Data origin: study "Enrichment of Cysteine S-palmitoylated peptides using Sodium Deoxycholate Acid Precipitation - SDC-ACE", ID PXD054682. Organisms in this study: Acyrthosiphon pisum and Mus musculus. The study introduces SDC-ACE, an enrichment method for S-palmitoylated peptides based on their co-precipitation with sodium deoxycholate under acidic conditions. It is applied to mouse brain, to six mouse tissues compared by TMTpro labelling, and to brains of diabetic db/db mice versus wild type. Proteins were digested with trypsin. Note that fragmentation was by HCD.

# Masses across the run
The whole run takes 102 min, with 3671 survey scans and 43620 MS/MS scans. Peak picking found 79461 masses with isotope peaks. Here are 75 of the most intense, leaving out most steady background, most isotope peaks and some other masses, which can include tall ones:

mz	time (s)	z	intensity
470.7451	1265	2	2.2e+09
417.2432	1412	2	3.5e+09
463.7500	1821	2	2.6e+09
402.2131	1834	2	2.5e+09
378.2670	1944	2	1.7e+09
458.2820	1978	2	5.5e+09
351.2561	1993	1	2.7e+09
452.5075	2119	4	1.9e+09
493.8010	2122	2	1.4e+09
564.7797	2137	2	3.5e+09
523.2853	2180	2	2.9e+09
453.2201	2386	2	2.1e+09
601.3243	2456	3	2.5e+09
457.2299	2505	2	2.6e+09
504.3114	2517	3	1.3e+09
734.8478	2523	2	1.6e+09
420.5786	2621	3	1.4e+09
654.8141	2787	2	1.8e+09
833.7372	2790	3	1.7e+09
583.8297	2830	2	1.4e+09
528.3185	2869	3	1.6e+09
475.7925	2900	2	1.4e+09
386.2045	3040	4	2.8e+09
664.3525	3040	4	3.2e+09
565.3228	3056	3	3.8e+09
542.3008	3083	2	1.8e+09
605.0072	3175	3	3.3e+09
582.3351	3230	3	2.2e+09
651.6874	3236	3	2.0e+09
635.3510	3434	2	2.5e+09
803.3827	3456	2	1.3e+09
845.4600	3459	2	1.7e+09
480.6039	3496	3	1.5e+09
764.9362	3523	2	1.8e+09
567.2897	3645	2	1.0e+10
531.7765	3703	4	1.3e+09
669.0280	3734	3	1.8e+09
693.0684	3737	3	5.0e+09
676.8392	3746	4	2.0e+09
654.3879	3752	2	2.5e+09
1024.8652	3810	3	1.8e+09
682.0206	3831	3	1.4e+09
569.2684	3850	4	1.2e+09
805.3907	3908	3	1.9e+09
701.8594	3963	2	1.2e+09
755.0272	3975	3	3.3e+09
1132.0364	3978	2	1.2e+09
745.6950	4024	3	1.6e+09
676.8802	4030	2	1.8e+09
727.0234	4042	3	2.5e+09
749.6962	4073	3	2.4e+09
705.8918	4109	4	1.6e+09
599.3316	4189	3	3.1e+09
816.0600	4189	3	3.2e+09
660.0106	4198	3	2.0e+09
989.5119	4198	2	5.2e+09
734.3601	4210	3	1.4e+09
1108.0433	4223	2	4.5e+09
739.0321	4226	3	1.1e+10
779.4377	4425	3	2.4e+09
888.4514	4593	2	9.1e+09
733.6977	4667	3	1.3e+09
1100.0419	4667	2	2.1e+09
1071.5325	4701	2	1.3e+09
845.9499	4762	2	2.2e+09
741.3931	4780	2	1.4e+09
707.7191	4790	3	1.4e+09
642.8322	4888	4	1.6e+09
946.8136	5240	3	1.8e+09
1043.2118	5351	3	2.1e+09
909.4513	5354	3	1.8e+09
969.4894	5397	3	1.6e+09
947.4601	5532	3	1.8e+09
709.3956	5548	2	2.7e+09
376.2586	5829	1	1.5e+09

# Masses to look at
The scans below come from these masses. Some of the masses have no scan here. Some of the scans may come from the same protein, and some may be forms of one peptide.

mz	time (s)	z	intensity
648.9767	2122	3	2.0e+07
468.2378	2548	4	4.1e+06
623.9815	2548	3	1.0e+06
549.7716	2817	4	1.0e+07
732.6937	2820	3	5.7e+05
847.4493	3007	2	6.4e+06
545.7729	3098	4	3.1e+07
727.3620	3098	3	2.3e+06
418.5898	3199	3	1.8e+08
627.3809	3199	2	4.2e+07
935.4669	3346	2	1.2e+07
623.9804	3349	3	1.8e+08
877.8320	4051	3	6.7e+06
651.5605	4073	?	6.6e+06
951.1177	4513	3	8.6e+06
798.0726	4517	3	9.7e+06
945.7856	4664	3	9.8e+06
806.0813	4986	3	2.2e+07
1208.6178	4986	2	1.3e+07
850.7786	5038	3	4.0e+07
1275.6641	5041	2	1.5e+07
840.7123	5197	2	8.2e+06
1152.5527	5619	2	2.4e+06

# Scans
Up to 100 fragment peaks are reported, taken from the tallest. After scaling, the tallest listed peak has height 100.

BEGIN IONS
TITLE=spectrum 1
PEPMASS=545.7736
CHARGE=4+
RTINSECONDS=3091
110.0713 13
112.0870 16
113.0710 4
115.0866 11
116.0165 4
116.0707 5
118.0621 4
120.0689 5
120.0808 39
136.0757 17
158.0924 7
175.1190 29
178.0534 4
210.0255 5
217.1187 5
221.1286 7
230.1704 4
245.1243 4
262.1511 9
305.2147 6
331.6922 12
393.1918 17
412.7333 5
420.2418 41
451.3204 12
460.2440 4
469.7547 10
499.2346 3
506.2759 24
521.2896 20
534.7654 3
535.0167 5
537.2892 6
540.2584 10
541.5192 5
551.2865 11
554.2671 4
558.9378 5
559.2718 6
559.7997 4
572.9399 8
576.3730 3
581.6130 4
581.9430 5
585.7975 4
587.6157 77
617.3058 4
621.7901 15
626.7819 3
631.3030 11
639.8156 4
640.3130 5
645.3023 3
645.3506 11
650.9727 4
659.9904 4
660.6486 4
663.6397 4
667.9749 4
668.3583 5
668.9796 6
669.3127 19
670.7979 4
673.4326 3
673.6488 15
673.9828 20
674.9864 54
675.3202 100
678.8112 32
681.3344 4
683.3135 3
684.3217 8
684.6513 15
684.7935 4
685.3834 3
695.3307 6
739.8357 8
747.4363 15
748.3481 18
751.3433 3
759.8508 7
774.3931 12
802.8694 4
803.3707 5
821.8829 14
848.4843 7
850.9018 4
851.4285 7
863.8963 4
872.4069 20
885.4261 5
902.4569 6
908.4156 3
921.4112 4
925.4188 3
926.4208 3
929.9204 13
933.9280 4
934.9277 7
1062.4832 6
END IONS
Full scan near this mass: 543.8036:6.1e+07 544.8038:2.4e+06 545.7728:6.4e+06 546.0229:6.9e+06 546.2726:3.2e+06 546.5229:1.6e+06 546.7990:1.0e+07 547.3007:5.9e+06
First choice: (+304.21)-DTFRNYC(+57.02)QERLMSR
Certainty: firm
Protein: Glutaryl-CoA dehydrogenase, mitochondrial (Gcdh, Q60759)
Assignments: 587.6157 y13+++, 420.2418 b1, 120.0808 immonium F, 678.8112 y10++, 175.1190 y1, 506.2759 y4, 872.4069 y13-NH3++, 521.2896 b2, 748.3481 y11-NH3++, 136.0757 immonium Y, 393.1918 y3, 112.0870 immonium R-NH3, 621.7901 y9++, 821.8829 y12-NH3++, 331.6922 y5++, 774.3931 y6-NH3, 631.3030 b7++, 645.3506 y5-NH3, 551.2865 b6++, 540.2584 y8++, 469.7547 b5++, 262.1511 y2, 158.0924 y1-NH3, 759.8508 b9++, 305.2147 tag ion, 902.4569 y7-NH3, 559.2718 b10+++ iso1, 1062.4832 y8-NH3, 695.3307 b8++, 412.7333 b4++, 541.5192 parent-NH3++++, 558.9378 b10+++, 640.3130 b12+++, 668.3583 b3, 245.1243 y2-NH3, 460.2440 y7++, 751.3433 b9-NH3++

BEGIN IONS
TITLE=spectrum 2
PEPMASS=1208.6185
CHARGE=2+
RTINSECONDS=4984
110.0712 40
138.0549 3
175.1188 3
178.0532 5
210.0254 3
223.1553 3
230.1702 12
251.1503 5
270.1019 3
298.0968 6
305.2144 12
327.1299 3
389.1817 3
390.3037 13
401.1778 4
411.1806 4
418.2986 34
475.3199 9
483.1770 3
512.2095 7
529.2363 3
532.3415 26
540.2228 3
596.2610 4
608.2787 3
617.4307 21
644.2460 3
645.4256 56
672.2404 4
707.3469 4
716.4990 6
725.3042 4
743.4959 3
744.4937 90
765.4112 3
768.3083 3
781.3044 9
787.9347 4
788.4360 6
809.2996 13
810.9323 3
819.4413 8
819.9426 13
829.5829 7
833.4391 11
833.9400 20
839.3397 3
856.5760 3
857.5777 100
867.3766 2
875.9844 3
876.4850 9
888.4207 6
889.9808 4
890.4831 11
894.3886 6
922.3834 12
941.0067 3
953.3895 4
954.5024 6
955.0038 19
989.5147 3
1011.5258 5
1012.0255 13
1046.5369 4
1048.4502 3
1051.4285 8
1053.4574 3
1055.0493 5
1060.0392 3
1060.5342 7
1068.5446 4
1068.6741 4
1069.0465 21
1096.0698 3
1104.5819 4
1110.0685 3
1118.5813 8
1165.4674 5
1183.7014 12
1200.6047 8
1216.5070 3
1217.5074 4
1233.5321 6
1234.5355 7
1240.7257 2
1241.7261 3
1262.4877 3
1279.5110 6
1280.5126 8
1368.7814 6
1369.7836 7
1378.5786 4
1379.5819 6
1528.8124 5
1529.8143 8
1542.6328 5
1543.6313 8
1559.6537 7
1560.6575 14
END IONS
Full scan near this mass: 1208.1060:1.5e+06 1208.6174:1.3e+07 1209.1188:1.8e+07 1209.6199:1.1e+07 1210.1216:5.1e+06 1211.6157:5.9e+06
First choice: (+304.21)-LGGIVLPNDGQC(+57.02)HLENNVY
Certainty: firm
Protein: Integrin beta-1 (Itgb1, P09055)
Assignments: 857.5777 b6, 744.4937 b5, 645.4256 b4, 110.0712 immonium H, 418.2986 b1, 532.3415 b3, 617.4307 a4, 833.9400 b13++ iso1, 390.3037 a1, 1183.7014 b9, 305.2144 tag ion, 833.4391 b13++, 475.3199 b2, 1529.8143 b12 iso1, 1543.6313 y13-NH3 iso1, 1369.7836 b11 iso1, 829.5829 a6, 512.2095 int PNDGQ, 1234.5355 y10 iso1, 1559.6537 y13, 1060.5342 b17-NH3++ iso1, 888.4207 y7, 954.5024 b15++, 298.0968 int C(+57.02)H, 716.4990 a5, 1233.5321 y10, 1368.7814 b11, 251.1503 int HL, 1542.6328 y13-NH3, 1528.8124 b12, 1011.5258 b16++, 672.2404 int PNDGQC(+57.02), 889.9808 b14++, 411.1806 int C(+57.02)HL, 1217.5074 y10-NH3 iso1, 1068.6741 b8, 1068.5446 b17++, 1216.5070 y10-NH3, 270.1019 int C(+57.02)H-CO, 1048.4502 y8, 483.1770 int GQC(+57.02)H, 1060.0392 b17-NH3++, 327.1299 int PND, 223.1553 int HL-CO, 1241.7261 b10 iso1, 540.2228 int C(+57.02)HLE, 1240.7257 b10

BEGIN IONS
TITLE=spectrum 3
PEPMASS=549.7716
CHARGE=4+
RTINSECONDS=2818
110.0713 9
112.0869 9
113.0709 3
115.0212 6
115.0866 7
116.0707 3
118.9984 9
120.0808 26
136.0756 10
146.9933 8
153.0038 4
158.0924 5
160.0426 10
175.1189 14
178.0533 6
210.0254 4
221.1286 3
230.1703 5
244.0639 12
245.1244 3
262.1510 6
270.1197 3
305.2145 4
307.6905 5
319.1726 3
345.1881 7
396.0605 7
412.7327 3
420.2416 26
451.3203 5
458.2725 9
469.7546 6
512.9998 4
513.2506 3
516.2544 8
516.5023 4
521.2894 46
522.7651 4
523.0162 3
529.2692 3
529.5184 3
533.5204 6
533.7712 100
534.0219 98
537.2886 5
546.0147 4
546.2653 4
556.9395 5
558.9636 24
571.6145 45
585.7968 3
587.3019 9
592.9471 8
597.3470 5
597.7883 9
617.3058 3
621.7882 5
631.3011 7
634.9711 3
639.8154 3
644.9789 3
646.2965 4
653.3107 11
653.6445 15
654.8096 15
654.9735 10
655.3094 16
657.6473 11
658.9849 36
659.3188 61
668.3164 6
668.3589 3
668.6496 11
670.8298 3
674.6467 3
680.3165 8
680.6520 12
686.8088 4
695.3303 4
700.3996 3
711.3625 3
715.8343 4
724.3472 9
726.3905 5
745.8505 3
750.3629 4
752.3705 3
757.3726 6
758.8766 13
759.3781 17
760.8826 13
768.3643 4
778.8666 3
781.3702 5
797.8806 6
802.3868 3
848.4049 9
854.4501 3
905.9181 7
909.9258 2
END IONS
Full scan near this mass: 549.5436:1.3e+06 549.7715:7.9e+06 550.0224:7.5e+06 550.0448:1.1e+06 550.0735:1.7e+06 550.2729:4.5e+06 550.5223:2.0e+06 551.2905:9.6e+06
Compared with scan 1, this peptide measures about 15.99 Da heavier. The peaks in common include that scan's b2, b3, b4++, b5++, b7++, b8++, y1 and y2. Moved by the same mass, divided by the ion's charge: that scan's y10++ to 686.8088, y13+++ to 592.9471.
First choice: (+304.21)-DTFRNYC(+57.02)QERLM(+15.99)SR
Certainty: firm
Protein: Glutaryl-CoA dehydrogenase, mitochondrial (Gcdh, Q60759)
Assignments: 533.7712 parent-CH4SO++++, 534.0219 parent-CH4SO++++ iso1, 521.2894 b2, 120.0808 immonium F, 420.2416 b1, 655.3094 y10-CH4SO++ iso1, 654.8096 y10-CH4SO++, 175.1189 y1, 136.0756 immonium Y, 112.0869 immonium R-NH3, 458.2725 y4-CH4SO, 592.9471 y13+++, 345.1881 y3-CH4SO, 631.3011 b7++, 262.1510 y2, 469.7546 b5++, 158.0924 y1-NH3, 305.2145 tag ion, 695.3303 b8++, 686.8088 y10++, 412.7327 b4++, 668.3589 b3, 245.1244 y2-NH3

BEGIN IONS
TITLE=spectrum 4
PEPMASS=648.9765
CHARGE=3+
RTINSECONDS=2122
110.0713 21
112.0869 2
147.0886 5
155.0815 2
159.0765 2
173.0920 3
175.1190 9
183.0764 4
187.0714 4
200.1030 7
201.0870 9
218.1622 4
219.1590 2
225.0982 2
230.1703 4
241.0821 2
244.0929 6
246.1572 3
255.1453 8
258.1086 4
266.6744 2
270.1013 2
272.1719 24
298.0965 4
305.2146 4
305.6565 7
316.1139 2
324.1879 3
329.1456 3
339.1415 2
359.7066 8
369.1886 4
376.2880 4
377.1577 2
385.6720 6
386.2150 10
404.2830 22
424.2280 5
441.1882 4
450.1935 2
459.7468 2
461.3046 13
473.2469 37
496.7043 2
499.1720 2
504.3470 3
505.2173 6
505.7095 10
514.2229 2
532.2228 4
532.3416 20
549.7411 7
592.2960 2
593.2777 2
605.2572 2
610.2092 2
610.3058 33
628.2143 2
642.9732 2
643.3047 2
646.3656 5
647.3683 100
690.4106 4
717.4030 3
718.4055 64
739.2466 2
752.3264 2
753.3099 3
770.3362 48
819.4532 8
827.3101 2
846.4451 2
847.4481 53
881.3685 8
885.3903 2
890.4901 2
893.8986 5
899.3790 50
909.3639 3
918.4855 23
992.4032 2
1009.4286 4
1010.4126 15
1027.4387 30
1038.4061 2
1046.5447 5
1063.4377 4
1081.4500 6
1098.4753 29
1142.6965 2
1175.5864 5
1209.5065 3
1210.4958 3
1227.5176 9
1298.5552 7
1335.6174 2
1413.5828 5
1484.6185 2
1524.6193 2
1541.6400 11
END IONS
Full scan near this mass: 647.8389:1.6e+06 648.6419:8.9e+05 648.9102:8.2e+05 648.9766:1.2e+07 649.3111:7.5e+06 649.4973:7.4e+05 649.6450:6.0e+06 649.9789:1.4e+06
First choice: (+304.21)-VGADAEAQEC(+57.02)HSNPR
Certainty: firm
Protein: Beta-3 adrenergic receptor (Adrb3, P25962)
Assignments: 647.3683 b4, 718.4055 b5, 847.4481 b6, 899.3790 y7, 770.3362 y6, 473.2469 y4, 610.3058 y5, 1027.4387 y8, 1098.4753 y9, 272.1719 y2, 918.4855 b7, 404.2830 b1, 110.0713 immonium H, 532.3416 b3, 1010.4126 y8-NH3, 461.3046 b2, 1541.6400 y14, 386.2150 y3, 505.7095 y8-NH3++, 1227.5176 y10, 201.0870 int AE, 175.1190 y1, 819.4532 a6, 255.1453 y2-NH3, 881.3685 y7-H2O, 305.6565 y5++, 1298.5552 y11, 549.7411 y9++, 200.1030 int AQ, 385.6720 y6++, 1081.4500 y9-NH3, 244.0929 int GAD, 505.2173 y8-H2O++, 1046.5447 b8, 1175.5864 b9, 1413.5828 y12, 376.2880 a1, 1009.4286 y8-H2O, 369.1886 y3-NH3, 441.1882 y7-H2O++, 298.0965 int C(+57.02)H, 187.0714 int AD, 258.1086 int QE, 305.2146 tag ion, 183.0764 int AE-H2O, 690.4106 a5, 753.3099 y6-NH3, 1210.4958 y10-NH3, 504.3470 a3, 1209.5065 y10-H2O, 173.0920 int AE-CO, 329.1456 int EAQ, 643.3047 parent-NH3+++, 316.1139 int DAE, 1335.6174 b10, 890.4901 a7, 593.2777 y5-NH3, 339.1415 int HSN, 450.1935 y7++, 1484.6185 y13, 159.0765 int AD-CO, 1524.6193 y14-NH3, 499.1720 int C(+57.02)HSN, 605.2572 y10-H2O++, 377.1577 y6-NH3++, 592.2960 y5-H2O, 514.2229 y8++, 642.9732 parent-H2O+++, 112.0869 immonium R-NH3, 752.3264 y6-H2O, 270.1013 int C(+57.02)H-CO, 225.0982 int HS

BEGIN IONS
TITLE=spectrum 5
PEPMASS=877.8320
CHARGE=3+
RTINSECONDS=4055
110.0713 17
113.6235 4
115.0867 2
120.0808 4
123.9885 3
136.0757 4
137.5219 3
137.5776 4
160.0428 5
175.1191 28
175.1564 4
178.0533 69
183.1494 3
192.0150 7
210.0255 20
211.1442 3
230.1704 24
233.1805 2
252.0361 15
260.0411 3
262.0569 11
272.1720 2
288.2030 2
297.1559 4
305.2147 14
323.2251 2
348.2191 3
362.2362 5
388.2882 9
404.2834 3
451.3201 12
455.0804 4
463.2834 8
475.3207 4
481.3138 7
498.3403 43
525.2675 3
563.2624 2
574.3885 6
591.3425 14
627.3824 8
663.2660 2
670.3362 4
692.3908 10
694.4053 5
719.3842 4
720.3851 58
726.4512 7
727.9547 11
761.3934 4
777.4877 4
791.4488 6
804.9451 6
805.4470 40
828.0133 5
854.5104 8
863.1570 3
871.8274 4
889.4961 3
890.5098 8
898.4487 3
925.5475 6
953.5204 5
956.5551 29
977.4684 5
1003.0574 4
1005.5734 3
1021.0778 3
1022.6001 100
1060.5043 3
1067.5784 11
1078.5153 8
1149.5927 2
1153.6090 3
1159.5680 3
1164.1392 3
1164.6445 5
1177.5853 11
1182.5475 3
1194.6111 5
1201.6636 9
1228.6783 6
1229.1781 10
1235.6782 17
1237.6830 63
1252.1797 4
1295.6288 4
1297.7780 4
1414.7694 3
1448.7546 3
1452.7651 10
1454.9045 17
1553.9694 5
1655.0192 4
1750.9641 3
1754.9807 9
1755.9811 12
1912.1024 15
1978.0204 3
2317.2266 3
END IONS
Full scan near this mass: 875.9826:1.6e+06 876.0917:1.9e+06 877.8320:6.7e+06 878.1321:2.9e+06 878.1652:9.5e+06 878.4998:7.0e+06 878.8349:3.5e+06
First choice: (+304.21)-GTQEPC(+57.02)TVK(+304.21)PAQVEPLLR
Certainty: firm
Protein: Nicotinate phosphoribosyltransferase (Naprt, Q8CC86)
Assignments: 1022.6001 y9, 720.3851 b4, 498.3403 y4, 805.4470 b9++, 956.5551 y14++, 175.1191 y1, 1454.9045 y10, 1912.1024 y14, 305.2147 tag ion, 591.3425 b3, 727.9547 y10++, 1177.5853 b8, 1067.5784 b14++, 692.3908 a4, 1229.1781 b17++, 890.5098 int PC(+57.02)TVK(+304.21), 1078.5153 b7, 627.3824 y5, 854.5104 y7, 463.2834 b2, 726.4512 y6, 481.3138 y4-NH3, 925.5475 y8, 977.4684 b6, 362.2362 b1, 1553.9694 y11, 953.5204 b12++, 1164.6445 b16-NH3++ iso1, 828.0133 y12++, 297.1559 int PAQ, 1655.0192 y12, 871.8274 parent-H2O+++, 777.4877 y11++, 1003.0574 b13++, 1021.0778 y15++, 525.2675 int PAQVE, 1159.5680 b8-H2O, 889.4961 b11++, 1060.5043 b7-H2O, 1005.5734 y9-NH3, 1164.1392 b16-NH3++, 211.1442 int PL, 183.1494 int PL-CO, 288.2030 y2, 1149.5927 a8

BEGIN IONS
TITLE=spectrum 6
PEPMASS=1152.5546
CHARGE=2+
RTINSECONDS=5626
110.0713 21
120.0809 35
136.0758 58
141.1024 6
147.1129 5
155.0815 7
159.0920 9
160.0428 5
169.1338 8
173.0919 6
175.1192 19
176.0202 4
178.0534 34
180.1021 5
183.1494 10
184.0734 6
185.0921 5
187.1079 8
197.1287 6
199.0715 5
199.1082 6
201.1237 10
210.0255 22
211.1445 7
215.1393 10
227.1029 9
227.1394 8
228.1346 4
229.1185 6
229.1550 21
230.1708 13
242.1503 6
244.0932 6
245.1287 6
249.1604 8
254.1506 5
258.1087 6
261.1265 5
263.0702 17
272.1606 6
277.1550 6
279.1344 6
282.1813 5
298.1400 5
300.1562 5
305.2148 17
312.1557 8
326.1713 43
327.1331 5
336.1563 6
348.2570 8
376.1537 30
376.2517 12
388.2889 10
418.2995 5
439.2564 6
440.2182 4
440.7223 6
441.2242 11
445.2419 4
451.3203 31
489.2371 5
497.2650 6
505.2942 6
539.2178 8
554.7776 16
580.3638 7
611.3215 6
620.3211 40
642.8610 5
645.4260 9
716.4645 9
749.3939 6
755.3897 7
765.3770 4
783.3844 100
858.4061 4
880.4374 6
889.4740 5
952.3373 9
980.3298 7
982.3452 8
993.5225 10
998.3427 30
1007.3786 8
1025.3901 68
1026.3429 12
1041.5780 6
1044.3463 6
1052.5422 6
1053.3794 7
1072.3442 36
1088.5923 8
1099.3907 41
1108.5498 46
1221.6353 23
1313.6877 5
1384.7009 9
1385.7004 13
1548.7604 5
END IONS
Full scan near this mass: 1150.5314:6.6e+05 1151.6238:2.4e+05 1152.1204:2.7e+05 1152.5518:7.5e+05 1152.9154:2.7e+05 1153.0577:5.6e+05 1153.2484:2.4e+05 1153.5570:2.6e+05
First choice: (+304.21)-AEDYPIDLYYLM(+15.99)DLSY
Certainty: firm
Protein: Integrin beta-1 (Itgb1, P09055)
Assignments: 783.3844 b4, 136.0758 immonium Y, 1108.5498 b7, 326.1713 int PID, 620.3211 b3, 376.1537 int DYP, 1221.6353 b8, 305.2148 tag ion, 1385.7004 b9 iso1, 376.2517 b1, 993.5225 b6, 1384.7009 b9, 539.2178 int YLM(+15.99)D, 348.2570 a1, 755.3897 a4, 880.4374 b5, 439.2564 int PIDL, 505.2942 b2, 489.2371 int DYPI, 765.3770 b4-H2O, 440.2182 int LYY

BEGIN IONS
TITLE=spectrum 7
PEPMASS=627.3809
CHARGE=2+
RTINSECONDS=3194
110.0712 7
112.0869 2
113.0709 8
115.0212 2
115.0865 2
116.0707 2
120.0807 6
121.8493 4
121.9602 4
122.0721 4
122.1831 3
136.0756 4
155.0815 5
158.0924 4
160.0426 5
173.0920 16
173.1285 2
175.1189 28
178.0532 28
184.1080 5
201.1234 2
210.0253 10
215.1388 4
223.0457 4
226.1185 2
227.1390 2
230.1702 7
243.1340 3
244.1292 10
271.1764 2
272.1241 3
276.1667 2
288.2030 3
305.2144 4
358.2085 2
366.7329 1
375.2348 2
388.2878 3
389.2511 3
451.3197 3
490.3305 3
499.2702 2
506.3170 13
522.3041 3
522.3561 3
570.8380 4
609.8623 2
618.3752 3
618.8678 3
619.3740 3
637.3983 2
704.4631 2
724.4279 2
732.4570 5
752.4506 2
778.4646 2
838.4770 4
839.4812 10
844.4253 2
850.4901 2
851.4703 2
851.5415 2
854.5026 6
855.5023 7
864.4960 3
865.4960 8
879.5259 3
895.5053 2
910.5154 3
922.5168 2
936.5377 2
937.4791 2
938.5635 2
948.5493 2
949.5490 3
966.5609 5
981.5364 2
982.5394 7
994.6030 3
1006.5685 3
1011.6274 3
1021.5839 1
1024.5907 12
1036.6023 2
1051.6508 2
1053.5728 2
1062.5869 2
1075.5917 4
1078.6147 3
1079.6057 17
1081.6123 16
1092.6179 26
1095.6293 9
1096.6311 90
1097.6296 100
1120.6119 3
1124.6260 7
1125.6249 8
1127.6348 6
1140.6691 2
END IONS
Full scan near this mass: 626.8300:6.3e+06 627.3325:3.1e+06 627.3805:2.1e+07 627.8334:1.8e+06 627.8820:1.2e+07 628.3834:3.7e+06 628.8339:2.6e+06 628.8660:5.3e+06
First choice: IEGK(+304.21)FSLR
Certainty: firm
Protein: Glutaryl-CoA dehydrogenase, mitochondrial (Gcdh, Q60759)
Assignments: 175.1189 y1, 506.3170 y6++, 120.0807 immonium F, 732.4570 b4, 966.5609 b6, 215.1388 a2, 158.0924 y1-NH3, 570.8380 y7++, 305.2144 tag ion, 619.3740 parent-NH3++ iso1, 618.8678 parent-NH3++, 1011.6274 y6, 243.1340 b2, 522.3041 y4, 288.2030 y2, 949.5490 b6-H2O iso1, 618.3752 parent-H2O++, 879.5259 b5, 994.6030 y6-NH3, 1140.6691 y7, 112.0869 immonium R-NH3, 375.2348 y3, 948.5493 b6-H2O, 271.1764 y2-NH3, 938.5635 a6, 704.4631 a4, 358.2085 y3-NH3, 366.7329 b4++

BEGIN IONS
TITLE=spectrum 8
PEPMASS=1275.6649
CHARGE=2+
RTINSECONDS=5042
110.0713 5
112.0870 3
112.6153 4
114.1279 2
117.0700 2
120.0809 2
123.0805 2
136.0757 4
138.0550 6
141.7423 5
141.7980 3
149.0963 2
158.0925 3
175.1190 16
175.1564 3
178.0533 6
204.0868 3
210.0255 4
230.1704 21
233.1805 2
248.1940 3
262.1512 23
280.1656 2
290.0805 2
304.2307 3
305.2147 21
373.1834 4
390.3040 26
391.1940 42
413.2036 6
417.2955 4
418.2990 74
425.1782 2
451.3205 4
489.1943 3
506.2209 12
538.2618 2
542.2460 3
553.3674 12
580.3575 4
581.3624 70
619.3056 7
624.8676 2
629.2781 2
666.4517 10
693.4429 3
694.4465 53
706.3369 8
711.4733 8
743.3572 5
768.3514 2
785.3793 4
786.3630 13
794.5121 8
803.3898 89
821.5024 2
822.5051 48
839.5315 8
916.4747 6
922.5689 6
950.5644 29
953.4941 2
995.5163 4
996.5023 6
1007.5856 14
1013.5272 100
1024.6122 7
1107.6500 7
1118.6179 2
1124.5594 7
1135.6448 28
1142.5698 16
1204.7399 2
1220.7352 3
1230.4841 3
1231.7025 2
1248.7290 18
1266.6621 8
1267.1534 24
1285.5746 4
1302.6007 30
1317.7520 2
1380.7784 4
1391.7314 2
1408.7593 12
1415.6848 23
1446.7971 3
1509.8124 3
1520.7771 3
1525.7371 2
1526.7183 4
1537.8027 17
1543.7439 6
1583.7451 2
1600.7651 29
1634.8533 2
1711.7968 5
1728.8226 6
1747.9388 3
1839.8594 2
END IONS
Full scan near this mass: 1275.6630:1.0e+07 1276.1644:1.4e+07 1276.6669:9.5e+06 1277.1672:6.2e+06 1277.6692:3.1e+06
First choice: (+304.21)-LYLQQGQLC(+57.02)EPLPSLDESR
Certainty: firm
Protein: Nicotinate phosphoribosyltransferase (Naprt, Q8CC86)
Assignments: 1013.5272 y9, 803.3898 y7, 418.2990 b1, 581.3624 b2, 694.4465 b3, 822.5051 b4, 391.1940 y3, 1302.6007 y11, 1600.7651 y14, 950.5644 b5, 1135.6448 b7, 390.3040 a1, 1267.1534 parent-NH3++, 262.1512 y2, 1415.6848 y12, 305.2147 tag ion, 1248.7290 b8, 1537.8027 b10, 1142.5698 y10, 175.1190 y1, 1007.5856 b6, 786.3630 y7-NH3, 506.2209 y4, 1408.7593 b9, 553.3674 a2, 666.4517 a3, 794.5121 a4, 1266.6621 parent-H2O++, 706.3369 y6, 619.3056 y5, 1107.6500 a7, 1124.5594 y10-H2O, 916.4747 y8, 413.2036 int PSLD, 922.5689 a5, 996.5023 y9-NH3, 1728.8226 y15, 1543.7439 y13, 1711.7968 y15-NH3, 1526.7183 y13-NH3, 785.3793 y7-H2O, 995.5163 y9-H2O, 136.0757 immonium Y, 373.1834 y3-H2O, 1285.5746 y11-NH3, 542.2460 int PSLDE, 1509.8124 a10, 1520.7771 b10-NH3, 1220.7352 a8, 1747.9388 b12, 158.0925 y1-NH3, 489.1943 y4-NH3, 112.0870 immonium R-NH3, 1583.7451 y14-NH3, 1118.6179 b7-NH3, 1391.7314 b9-NH3, 629.2781 int PSLDES, 1231.7025 b8-NH3, 1839.8594 y16-NH3, 1634.8533 b11, 290.0805 int C(+57.02)E, 1525.7371 y13-H2O

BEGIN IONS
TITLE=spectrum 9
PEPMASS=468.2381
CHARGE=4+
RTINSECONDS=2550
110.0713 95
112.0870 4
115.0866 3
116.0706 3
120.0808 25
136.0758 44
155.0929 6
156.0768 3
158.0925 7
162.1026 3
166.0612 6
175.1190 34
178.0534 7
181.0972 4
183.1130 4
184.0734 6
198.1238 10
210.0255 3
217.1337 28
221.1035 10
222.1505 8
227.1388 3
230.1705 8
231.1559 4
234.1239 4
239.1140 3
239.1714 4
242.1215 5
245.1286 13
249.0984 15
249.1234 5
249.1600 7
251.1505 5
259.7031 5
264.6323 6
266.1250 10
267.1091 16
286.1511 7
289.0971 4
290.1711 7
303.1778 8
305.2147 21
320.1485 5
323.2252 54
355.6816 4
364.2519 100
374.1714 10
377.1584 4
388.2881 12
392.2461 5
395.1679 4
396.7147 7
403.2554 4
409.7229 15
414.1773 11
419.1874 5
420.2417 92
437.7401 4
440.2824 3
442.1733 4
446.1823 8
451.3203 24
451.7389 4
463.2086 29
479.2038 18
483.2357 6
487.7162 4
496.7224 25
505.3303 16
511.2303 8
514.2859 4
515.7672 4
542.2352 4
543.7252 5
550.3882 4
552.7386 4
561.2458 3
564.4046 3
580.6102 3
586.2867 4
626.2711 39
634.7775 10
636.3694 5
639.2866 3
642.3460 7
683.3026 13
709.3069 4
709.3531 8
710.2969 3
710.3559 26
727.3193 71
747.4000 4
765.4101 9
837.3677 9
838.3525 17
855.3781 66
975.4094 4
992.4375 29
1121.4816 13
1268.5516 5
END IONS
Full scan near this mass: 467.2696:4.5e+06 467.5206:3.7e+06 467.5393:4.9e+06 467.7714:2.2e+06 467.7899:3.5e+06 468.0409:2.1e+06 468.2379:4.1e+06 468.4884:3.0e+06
First choice: (+304.21)-ISPFEHQTYC(+57.02)QR
Certainty: firm
Protein: Mitogen-activated protein kinase 1 (Mapk1, P63085) (or a close relative)
Assignments: 110.0713 immonium H, 727.3193 y5, 855.3781 y6, 136.0758 immonium Y, 626.2711 y4, 175.1190 y1, 992.4375 y7, 463.2086 y3, 217.1337 int PF-CO, 496.7224 y7++, 120.0808 immonium F, 305.2147 tag ion, 838.3525 y6-NH3, 267.1091 int EH, 505.3303 b2, 249.0984 int EH-H2O, 1121.4816 y8, 245.1286 int PF, 683.3026 y10++, 414.1773 int FEH, 374.1714 int PFE, 266.1250 int HQ, 634.7775 y9++, 837.3677 y6-H2O, 446.1823 y3-NH3, 511.2303 int PFEH, 303.1778 y2, 286.1511 y2-NH3, 158.0925 y1-NH3, 419.1874 y6-H2O++, 1268.5516 y9, 112.0870 immonium R-NH3, 487.7162 y7-H2O++, 975.4094 y7-NH3, 395.1679 int EHQ, 709.3069 y5-H2O, 289.0971 int C(+57.02)Q, 542.2352 int FEHQ, 377.1584 int EHQ-H2O, 710.2969 y5-NH3, 639.2866 int PFEHQ, 239.1140 int EH-CO, 561.2458 y8++

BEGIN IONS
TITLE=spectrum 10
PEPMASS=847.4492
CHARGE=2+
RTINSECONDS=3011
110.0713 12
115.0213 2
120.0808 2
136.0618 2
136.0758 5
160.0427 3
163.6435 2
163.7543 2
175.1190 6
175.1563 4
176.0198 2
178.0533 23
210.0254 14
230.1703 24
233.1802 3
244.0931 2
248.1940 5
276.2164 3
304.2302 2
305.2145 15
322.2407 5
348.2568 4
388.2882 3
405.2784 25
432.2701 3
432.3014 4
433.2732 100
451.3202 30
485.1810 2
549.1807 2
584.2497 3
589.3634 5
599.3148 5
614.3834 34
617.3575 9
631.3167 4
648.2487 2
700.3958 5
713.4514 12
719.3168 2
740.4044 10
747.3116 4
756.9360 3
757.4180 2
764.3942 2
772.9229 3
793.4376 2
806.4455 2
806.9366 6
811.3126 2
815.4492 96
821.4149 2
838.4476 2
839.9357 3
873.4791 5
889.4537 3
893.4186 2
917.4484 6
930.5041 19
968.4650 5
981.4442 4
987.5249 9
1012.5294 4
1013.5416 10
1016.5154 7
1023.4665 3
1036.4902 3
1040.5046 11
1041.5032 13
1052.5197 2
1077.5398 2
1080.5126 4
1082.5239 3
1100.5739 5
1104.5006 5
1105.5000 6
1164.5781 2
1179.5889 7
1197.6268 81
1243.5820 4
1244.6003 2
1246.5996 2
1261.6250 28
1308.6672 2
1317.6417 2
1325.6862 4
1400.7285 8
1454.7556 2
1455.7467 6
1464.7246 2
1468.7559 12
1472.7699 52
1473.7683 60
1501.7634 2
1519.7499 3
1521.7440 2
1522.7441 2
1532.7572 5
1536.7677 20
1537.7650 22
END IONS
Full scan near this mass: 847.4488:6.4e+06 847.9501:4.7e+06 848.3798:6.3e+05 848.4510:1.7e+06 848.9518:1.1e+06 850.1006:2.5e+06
First choice: (+304.21)-QPSM(+15.99)GC(+57.02)VYK(+304.21)
Certainty: firm
Protein: Nicotinate phosphoribosyltransferase (Naprt, Q8CC86)
Assignments: 433.2732 b1, 815.4492 parent-CH4SO++, 1197.6268 y8-CH4SO, 614.3834 y2, 451.3202 y1, 1261.6250 y8, 405.2784 a1, 930.5041 y5, 305.2145 tag ion, 713.4514 y3, 1013.5416 y6-CH4SO, 617.3575 b3, 1016.5154 b7-CH4SO, 917.4484 b6-CH4SO, 1100.5739 y7-CH4SO, 589.3634 a3, 873.4791 y4, 136.0758 immonium Y, 599.3148 y8-CH4SO++, 700.3958 b4-CH4SO, 1243.5820 b8, 631.3167 y8++, 1080.5126 b7, 981.4442 b6, 1244.6003 y8-NH3, 549.1807 int PSM(+15.99)GC(+57.02), 648.2487 int PSM(+15.99)GC(+57.02)V, 1077.5398 y6, 821.4149 b5, 764.3942 b4, 1052.5197 a7, 757.4180 b5-CH4SO, 1164.5781 y7, 838.4476 parent-H2O++

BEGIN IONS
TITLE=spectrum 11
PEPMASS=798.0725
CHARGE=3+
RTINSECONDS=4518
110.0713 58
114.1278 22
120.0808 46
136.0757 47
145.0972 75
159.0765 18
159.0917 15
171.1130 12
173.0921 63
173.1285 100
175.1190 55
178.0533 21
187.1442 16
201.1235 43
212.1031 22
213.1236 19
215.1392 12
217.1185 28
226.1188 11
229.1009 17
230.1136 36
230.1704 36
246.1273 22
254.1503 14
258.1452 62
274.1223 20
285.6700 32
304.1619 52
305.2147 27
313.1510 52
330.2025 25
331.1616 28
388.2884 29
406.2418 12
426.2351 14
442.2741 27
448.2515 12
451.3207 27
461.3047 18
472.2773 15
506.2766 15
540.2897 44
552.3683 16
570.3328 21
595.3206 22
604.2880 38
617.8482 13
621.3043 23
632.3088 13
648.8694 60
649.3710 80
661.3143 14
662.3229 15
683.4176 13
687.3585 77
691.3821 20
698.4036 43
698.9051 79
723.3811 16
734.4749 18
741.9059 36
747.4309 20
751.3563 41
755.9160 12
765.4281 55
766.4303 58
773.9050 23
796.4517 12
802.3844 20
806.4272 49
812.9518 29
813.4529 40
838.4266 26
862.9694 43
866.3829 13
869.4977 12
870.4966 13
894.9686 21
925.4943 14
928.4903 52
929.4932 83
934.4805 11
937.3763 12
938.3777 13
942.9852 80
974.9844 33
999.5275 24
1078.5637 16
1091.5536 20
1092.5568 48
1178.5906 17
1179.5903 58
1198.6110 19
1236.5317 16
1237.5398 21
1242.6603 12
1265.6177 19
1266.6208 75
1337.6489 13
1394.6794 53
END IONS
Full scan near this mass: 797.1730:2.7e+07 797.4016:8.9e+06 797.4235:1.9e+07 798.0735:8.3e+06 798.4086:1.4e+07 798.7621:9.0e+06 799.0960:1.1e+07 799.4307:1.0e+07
First choice: TAGTIC(+57.02)LETFK(+304.21)DFPQM(+15.99)GR
Certainty: good
Competing matches: TAGTIC(+57.02)LETFK(+304.21)DFP(+15.99)QMGR (speculative)
Same sequence; the site is what is uncertain.
Protein: Eukaryotic peptide chain release factor GTP-binding subunit ERF3A (Gspt1, Q8R050) (or a close relative)
Assignments (best match): 942.9852 y13-CH4SO++, 687.3585 y6-CH4SO, 145.0972 a2, 173.0921 b2, 175.1190 y1, 313.1510 b4-H2O, 806.4272 y11-CH4SO++, 120.0808 immonium F, 540.2897 y5-CH4SO, 751.3563 y6, 741.9059 y10-CH4SO++, 230.1136 b3, 974.9844 y13++, 331.1616 b4, 305.2147 tag ion, 838.4266 y11++, 773.9050 y10++, 212.1031 b3-H2O, 894.9686 b13++, 802.3844 y7-CH4SO, 691.3821 y9-CH4SO++, 723.3811 y9++, 426.2351 b5-H2O, 866.3829 y7, 934.4805 b14-H2O++

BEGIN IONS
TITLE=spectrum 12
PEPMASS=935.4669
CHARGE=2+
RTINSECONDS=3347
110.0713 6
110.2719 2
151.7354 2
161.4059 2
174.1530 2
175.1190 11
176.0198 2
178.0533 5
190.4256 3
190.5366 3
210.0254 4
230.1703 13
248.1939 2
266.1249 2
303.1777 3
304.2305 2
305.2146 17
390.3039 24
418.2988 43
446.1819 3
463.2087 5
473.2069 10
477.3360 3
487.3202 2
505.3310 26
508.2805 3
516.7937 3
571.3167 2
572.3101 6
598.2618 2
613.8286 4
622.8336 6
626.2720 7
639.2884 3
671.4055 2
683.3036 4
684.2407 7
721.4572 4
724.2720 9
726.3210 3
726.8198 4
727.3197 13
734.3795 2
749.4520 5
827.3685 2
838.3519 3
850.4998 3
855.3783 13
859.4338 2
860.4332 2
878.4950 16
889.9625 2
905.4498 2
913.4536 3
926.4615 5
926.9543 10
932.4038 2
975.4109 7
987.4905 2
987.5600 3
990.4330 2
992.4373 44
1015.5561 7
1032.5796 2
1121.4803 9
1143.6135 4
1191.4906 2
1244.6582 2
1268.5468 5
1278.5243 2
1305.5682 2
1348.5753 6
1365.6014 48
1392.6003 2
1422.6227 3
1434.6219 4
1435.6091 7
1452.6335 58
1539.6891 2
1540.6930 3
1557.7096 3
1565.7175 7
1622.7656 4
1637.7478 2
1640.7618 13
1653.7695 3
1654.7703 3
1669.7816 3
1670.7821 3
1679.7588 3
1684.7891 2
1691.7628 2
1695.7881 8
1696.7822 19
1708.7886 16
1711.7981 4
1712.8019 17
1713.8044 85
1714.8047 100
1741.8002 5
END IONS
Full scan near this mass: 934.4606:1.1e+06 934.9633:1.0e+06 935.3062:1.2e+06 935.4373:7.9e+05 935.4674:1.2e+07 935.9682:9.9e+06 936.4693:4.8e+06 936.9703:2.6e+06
The same neutral mass as scan 9, in a different charge state, but 13 min later. The peaks in common include that scan's y3, y4, y5, y6, y7, y8, y9 and y10++.
First choice: (+304.21)-ISPFEHQTYC(+57.02)QR
Certainty: firm
Protein: Mitogen-activated protein kinase 1 (Mapk1, P63085) (or a close relative)
Assignments: 1452.6335 y11, 1365.6014 y10, 992.4373 y7, 418.2988 b1, 505.3310 b2, 390.3039 a1, 305.2146 tag ion, 878.4950 b5, 855.3783 y6, 727.3197 y5, 175.1190 y1, 926.9543 parent-NH3++, 1121.4803 y8, 626.2720 y4, 1015.5561 b6, 1435.6091 y11-NH3, 975.4109 y7-NH3, 1348.5753 y10-NH3, 572.3101 b7++, 110.0713 immonium H, 622.8336 b8++, 926.4615 parent-H2O++, 1268.5468 y9, 749.4520 b4, 463.2087 y3, 1143.6135 b7, 613.8286 b8-H2O++, 726.8198 y11++, 683.3036 y10++, 1434.6219 y11-H2O, 721.4572 a4, 508.2805 b6++, 850.4998 a5, 446.1819 y3-NH3, 838.3519 y6-NH3, 477.3360 a2, 303.1777 y2, 987.5600 a6, 639.2884 int PFEHQ, 487.3202 b2-H2O, 266.1249 int HQ, 1244.6582 b8

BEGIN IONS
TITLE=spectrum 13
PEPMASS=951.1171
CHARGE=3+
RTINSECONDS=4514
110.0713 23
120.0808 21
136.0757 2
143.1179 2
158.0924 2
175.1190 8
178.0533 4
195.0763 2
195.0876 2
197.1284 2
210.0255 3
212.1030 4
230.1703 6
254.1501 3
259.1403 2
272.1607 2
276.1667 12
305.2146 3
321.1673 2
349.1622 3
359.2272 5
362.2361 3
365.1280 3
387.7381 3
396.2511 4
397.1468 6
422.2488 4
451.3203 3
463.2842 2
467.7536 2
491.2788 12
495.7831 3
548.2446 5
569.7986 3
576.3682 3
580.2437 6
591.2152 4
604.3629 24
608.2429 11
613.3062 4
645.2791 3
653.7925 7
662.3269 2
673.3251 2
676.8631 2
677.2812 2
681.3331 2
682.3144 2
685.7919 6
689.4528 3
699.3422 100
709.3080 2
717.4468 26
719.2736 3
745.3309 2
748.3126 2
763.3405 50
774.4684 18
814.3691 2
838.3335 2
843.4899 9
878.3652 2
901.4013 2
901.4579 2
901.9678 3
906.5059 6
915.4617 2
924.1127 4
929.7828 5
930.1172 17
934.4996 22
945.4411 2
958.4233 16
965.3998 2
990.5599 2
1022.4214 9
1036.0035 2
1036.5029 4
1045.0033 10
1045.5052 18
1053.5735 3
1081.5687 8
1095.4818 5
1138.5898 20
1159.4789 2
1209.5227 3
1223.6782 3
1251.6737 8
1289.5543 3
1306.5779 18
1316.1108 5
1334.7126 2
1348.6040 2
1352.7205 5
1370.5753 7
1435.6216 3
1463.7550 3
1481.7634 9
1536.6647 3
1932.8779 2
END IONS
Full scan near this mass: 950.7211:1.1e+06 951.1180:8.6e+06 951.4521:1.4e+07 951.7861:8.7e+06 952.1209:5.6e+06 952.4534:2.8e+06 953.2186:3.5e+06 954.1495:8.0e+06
First choice: (+304.21)-GELLGC(+57.02)FGLTEPNHGSDPGGM(+15.99)ETR
Certainty: firm
Protein: Glutaryl-CoA dehydrogenase, mitochondrial (Gcdh, Q60759)
Assignments: 699.3422 y7-CH4SO, 763.3405 y7, 717.4468 b4, 604.3629 b3, 110.0713 immonium H, 934.4996 b6, 120.0808 immonium F, 1138.5898 b8, 774.4684 b5, 1045.5052 b17++ iso1, 1306.5779 y13-CH4SO, 958.4233 y10-CH4SO, 491.2788 b2, 276.1667 y2, 608.2429 int PNHGSD, 1045.0033 b17++, 1481.7634 b11, 1022.4214 y10, 1251.6737 b9, 1081.5687 b7, 175.1190 y1, 1370.5753 y13, 653.7925 y13-CH4SO++, 397.1468 int HGSD, 685.7919 y13++, 906.5059 a6, 580.2437 y11++, 1095.4818 y11-CH4SO, 548.2446 y11-CH4SO++, 1352.7205 b10, 929.7828 parent-CH4SO+++, 1036.5029 b17-H2O++ iso1, 212.1030 int PN, 1536.6647 y15-CH4SO, 576.3682 a3, 349.1622 int PNH, 1463.7550 b11-H2O, 1223.6782 a9, 1435.6216 y14-CH4SO, 254.1501 int GLT-H2O, 362.2361 b1, 1053.5735 a7, 689.4528 a4, 305.2146 tag ion, 1209.5227 y12-CH4SO, 365.1280 int GC(+57.02)F, 965.3998 y9, 1334.7126 b10-H2O, 259.1403 y2-NH3, 272.1607 int GLT, 745.3309 y7-H2O, 677.2812 y13-NH3++, 195.0876 int HG, 814.3691 y8-CH4SO, 915.4617 b14++, 901.4013 y9-CH4SO, 945.4411 parent-NH3+++, 1159.4789 y11, 878.3652 y8, 1036.0035 b17-H2O++, 158.0924 y1-NH3, 463.2842 a2

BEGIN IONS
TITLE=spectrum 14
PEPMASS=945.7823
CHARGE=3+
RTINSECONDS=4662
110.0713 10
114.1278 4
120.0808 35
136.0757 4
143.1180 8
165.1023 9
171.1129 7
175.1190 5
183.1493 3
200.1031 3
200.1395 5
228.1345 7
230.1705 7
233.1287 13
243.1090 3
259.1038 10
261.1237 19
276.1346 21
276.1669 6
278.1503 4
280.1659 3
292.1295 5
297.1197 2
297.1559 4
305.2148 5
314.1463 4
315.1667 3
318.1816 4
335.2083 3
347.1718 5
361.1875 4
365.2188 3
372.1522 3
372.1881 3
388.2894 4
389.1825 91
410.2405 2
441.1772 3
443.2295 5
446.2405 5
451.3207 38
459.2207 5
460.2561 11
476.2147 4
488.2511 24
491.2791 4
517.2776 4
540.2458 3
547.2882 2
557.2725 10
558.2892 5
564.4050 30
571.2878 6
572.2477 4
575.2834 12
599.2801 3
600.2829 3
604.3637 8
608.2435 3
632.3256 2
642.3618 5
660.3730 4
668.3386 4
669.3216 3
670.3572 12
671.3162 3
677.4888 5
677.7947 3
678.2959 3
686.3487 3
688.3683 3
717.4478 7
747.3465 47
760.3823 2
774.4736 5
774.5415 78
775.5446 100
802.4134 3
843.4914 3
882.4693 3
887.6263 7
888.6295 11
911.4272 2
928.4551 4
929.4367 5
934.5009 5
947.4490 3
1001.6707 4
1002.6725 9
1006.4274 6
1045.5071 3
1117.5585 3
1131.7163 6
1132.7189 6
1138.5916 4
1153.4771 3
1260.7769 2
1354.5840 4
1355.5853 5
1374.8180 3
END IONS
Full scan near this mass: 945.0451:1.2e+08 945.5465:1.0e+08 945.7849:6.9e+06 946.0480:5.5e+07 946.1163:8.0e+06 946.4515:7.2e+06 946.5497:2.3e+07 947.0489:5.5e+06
Compared with scan 13, this peptide measures about 16.00 Da lighter. Recurring here: that scan's b2, b3, b4, b5, b6, b8, y1 and y2. Shifted by that mass, divided by the ion's charge: that scan's y7 to 747.3465, y10 to 1006.4274, y11++ to 572.2477, y13 to 1354.5840, y13++ to 677.7947.
First choice: (+304.21)-GELLGC(+57.02)FGLTEPNHGSDPGGMETR
Certainty: firm
Protein: Glutaryl-CoA dehydrogenase, mitochondrial (Gcdh, Q60759)
Assignments: 747.3465 y7, 120.0808 immonium F, 110.0713 immonium H, 604.3637 b3, 717.4478 b4, 1006.4274 y10, 276.1669 y2, 934.5009 b6, 774.4736 b5, 305.2148 tag ion, 1355.5853 y13 iso1, 175.1190 y1, 1138.5916 b8, 1354.5840 y13, 572.2477 y11++, 491.2791 b2, 678.2959 y13++ iso1, 677.7947 y13++

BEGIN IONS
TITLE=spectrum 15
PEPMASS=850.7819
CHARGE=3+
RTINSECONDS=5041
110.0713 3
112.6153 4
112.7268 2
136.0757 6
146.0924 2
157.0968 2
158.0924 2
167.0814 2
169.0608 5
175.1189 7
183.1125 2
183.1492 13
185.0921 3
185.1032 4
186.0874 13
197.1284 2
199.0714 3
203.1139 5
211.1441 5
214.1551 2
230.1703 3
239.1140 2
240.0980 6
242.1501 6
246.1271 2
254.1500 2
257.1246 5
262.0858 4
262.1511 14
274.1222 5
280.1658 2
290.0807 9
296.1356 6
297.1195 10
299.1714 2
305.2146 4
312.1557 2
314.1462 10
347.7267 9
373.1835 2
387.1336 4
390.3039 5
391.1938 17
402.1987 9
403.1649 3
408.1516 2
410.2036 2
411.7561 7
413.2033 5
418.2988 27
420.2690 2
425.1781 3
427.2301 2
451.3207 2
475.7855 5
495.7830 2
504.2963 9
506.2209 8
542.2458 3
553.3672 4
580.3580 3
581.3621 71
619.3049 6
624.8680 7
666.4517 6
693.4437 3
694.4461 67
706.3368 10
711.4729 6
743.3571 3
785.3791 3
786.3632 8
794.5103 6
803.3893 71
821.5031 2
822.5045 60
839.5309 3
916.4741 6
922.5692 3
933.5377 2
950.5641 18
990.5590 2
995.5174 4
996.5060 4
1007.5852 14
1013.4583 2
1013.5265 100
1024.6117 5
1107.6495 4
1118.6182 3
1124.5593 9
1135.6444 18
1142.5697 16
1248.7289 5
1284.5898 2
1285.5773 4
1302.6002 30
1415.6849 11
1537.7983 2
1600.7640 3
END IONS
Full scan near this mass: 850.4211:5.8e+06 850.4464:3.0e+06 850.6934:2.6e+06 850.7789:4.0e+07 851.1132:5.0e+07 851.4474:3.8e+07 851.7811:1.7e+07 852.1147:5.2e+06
Same neutral mass as scan 8, at another charge and at about the same time. Recurring here: that scan's y6, y7, y8, y9, y10, y11, y12 and y14.
First choice: (+304.21)-LYLQQGQLC(+57.02)EPLPSLDESR
Certainty: firm
Protein: Nicotinate phosphoribosyltransferase (Naprt, Q8CC86)
Assignments: 1013.5265 y9, 803.3893 y7, 581.3621 b2, 694.4461 b3, 822.5045 b4, 1302.6002 y11, 418.2988 b1, 1135.6444 b7, 950.5641 b5, 391.1938 y3, 1142.5697 y10, 1007.5852 b6, 262.1511 y2, 183.1492 int PL-CO, 186.0874 int QG, 1415.6849 y12, 706.3368 y6, 314.1462 int QQG, 290.0807 int C(+57.02)E, 402.1987 y7++, 1124.5593 y10-H2O, 506.2209 y4, 786.3632 y7-NH3, 175.1189 y1, 666.4517 a3, 794.5103 a4, 916.4741 y8, 136.0757 immonium Y, 619.3049 y5, 242.1501 int LQ, 390.3039 a1, 211.1441 int PL, 1248.7289 b8, 257.1246 int QQ, 413.2033 int PSLD, 274.1222 int LC(+57.02), 996.5060 y9-NH3, 1285.5773 y11-NH3, 553.3672 a2, 1107.6495 a7, 305.2146 tag ion, 262.0858 int C(+57.02)E-CO, 387.1336 int C(+57.02)EP, 995.5174 y9-H2O, 785.3791 y7-H2O, 1600.7640 y14, 1118.6182 b7-NH3, 922.5692 a5, 185.0921 int PS, 542.2458 int PSLDE, 403.1649 int LC(+57.02)E, 299.1714 int GQL, 158.0924 y1-NH3, 1284.5898 y11-H2O, 167.0814 int PS-H2O, 373.1835 y3-H2O, 1537.7983 b10, 933.5377 b5-NH3, 214.1551 int LQ-CO, 990.5590 b6-NH3, 427.2301 int LQQG, 157.0968 int PS-CO, 246.1271 int LC(+57.02)-CO

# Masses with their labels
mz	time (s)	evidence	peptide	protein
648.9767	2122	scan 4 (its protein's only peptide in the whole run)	(+304.21)-VGADAEAQEC(+57.02)HSNPR	Adrb3 (rests on one peptide)
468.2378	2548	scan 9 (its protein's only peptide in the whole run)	(+304.21)-ISPFEHQTYC(+57.02)QR	Mapk1 (or a close relative) (rests on one peptide)
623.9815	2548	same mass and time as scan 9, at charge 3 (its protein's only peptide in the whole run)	(+304.21)-ISPFEHQTYC(+57.02)QR	Mapk1 (or a close relative) (rests on one peptide)
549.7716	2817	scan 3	(+304.21)-DTFRNYC(+57.02)QERLM(+15.99)SR	Gcdh
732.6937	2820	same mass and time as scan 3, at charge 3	(+304.21)-DTFRNYC(+57.02)QERLM(+15.99)SR	Gcdh
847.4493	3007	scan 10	(+304.21)-QPSM(+15.99)GC(+57.02)VYK(+304.21)	Naprt
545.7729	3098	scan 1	(+304.21)-DTFRNYC(+57.02)QERLMSR	Gcdh
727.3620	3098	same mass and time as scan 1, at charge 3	(+304.21)-DTFRNYC(+57.02)QERLMSR	Gcdh
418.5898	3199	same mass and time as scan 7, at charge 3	IEGK(+304.21)FSLR	Gcdh
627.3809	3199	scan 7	IEGK(+304.21)FSLR	Gcdh
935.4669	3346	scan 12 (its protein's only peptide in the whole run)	(+304.21)-ISPFEHQTYC(+57.02)QR	Mapk1 (or a close relative) (rests on one peptide)
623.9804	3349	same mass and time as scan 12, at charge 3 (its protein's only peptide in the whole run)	(+304.21)-ISPFEHQTYC(+57.02)QR	Mapk1 (or a close relative) (rests on one peptide)
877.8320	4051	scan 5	(+304.21)-GTQEPC(+57.02)TVK(+304.21)PAQVEPLLR	Naprt
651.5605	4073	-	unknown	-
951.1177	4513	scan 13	(+304.21)-GELLGC(+57.02)FGLTEPNHGSDPGGM(+15.99)ETR	Gcdh
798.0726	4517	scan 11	TAGTIC(+57.02)LETFK(+304.21)DFPQM(+15.99)GR (site uncertain)	Gspt1 (or a close relative)
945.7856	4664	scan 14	(+304.21)-GELLGC(+57.02)FGLTEPNHGSDPGGMETR	Gcdh
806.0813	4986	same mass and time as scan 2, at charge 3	(+304.21)-LGGIVLPNDGQC(+57.02)HLENNVY	Itgb1
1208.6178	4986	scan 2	(+304.21)-LGGIVLPNDGQC(+57.02)HLENNVY	Itgb1
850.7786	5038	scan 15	(+304.21)-LYLQQGQLC(+57.02)EPLPSLDESR	Naprt
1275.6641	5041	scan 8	(+304.21)-LYLQQGQLC(+57.02)EPLPSLDESR	Naprt
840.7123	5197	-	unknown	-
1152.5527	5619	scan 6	(+304.21)-AEDYPIDLYYLM(+15.99)DLSY	Itgb1

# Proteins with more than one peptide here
- Scans 1, 3, 7, 13 and 14: 3 peptides of Glutaryl-CoA dehydrogenase, mitochondrial (Gcdh, Q60759). These scans cover residues 69-82, 171-194 and 250-257 of its 438 residues.
- Scans 2 and 6: 2 peptides of Integrin beta-1 (Itgb1, P09055). These scans cover residues 138-153 and 290-308 of its 798 residues.
- Scans 5, 8, 10 and 15: 3 peptides of Nicotinate phosphoribosyltransferase (Naprt, Q8CC86). These scans cover residues 388-396 and 458-494 of its 538 residues.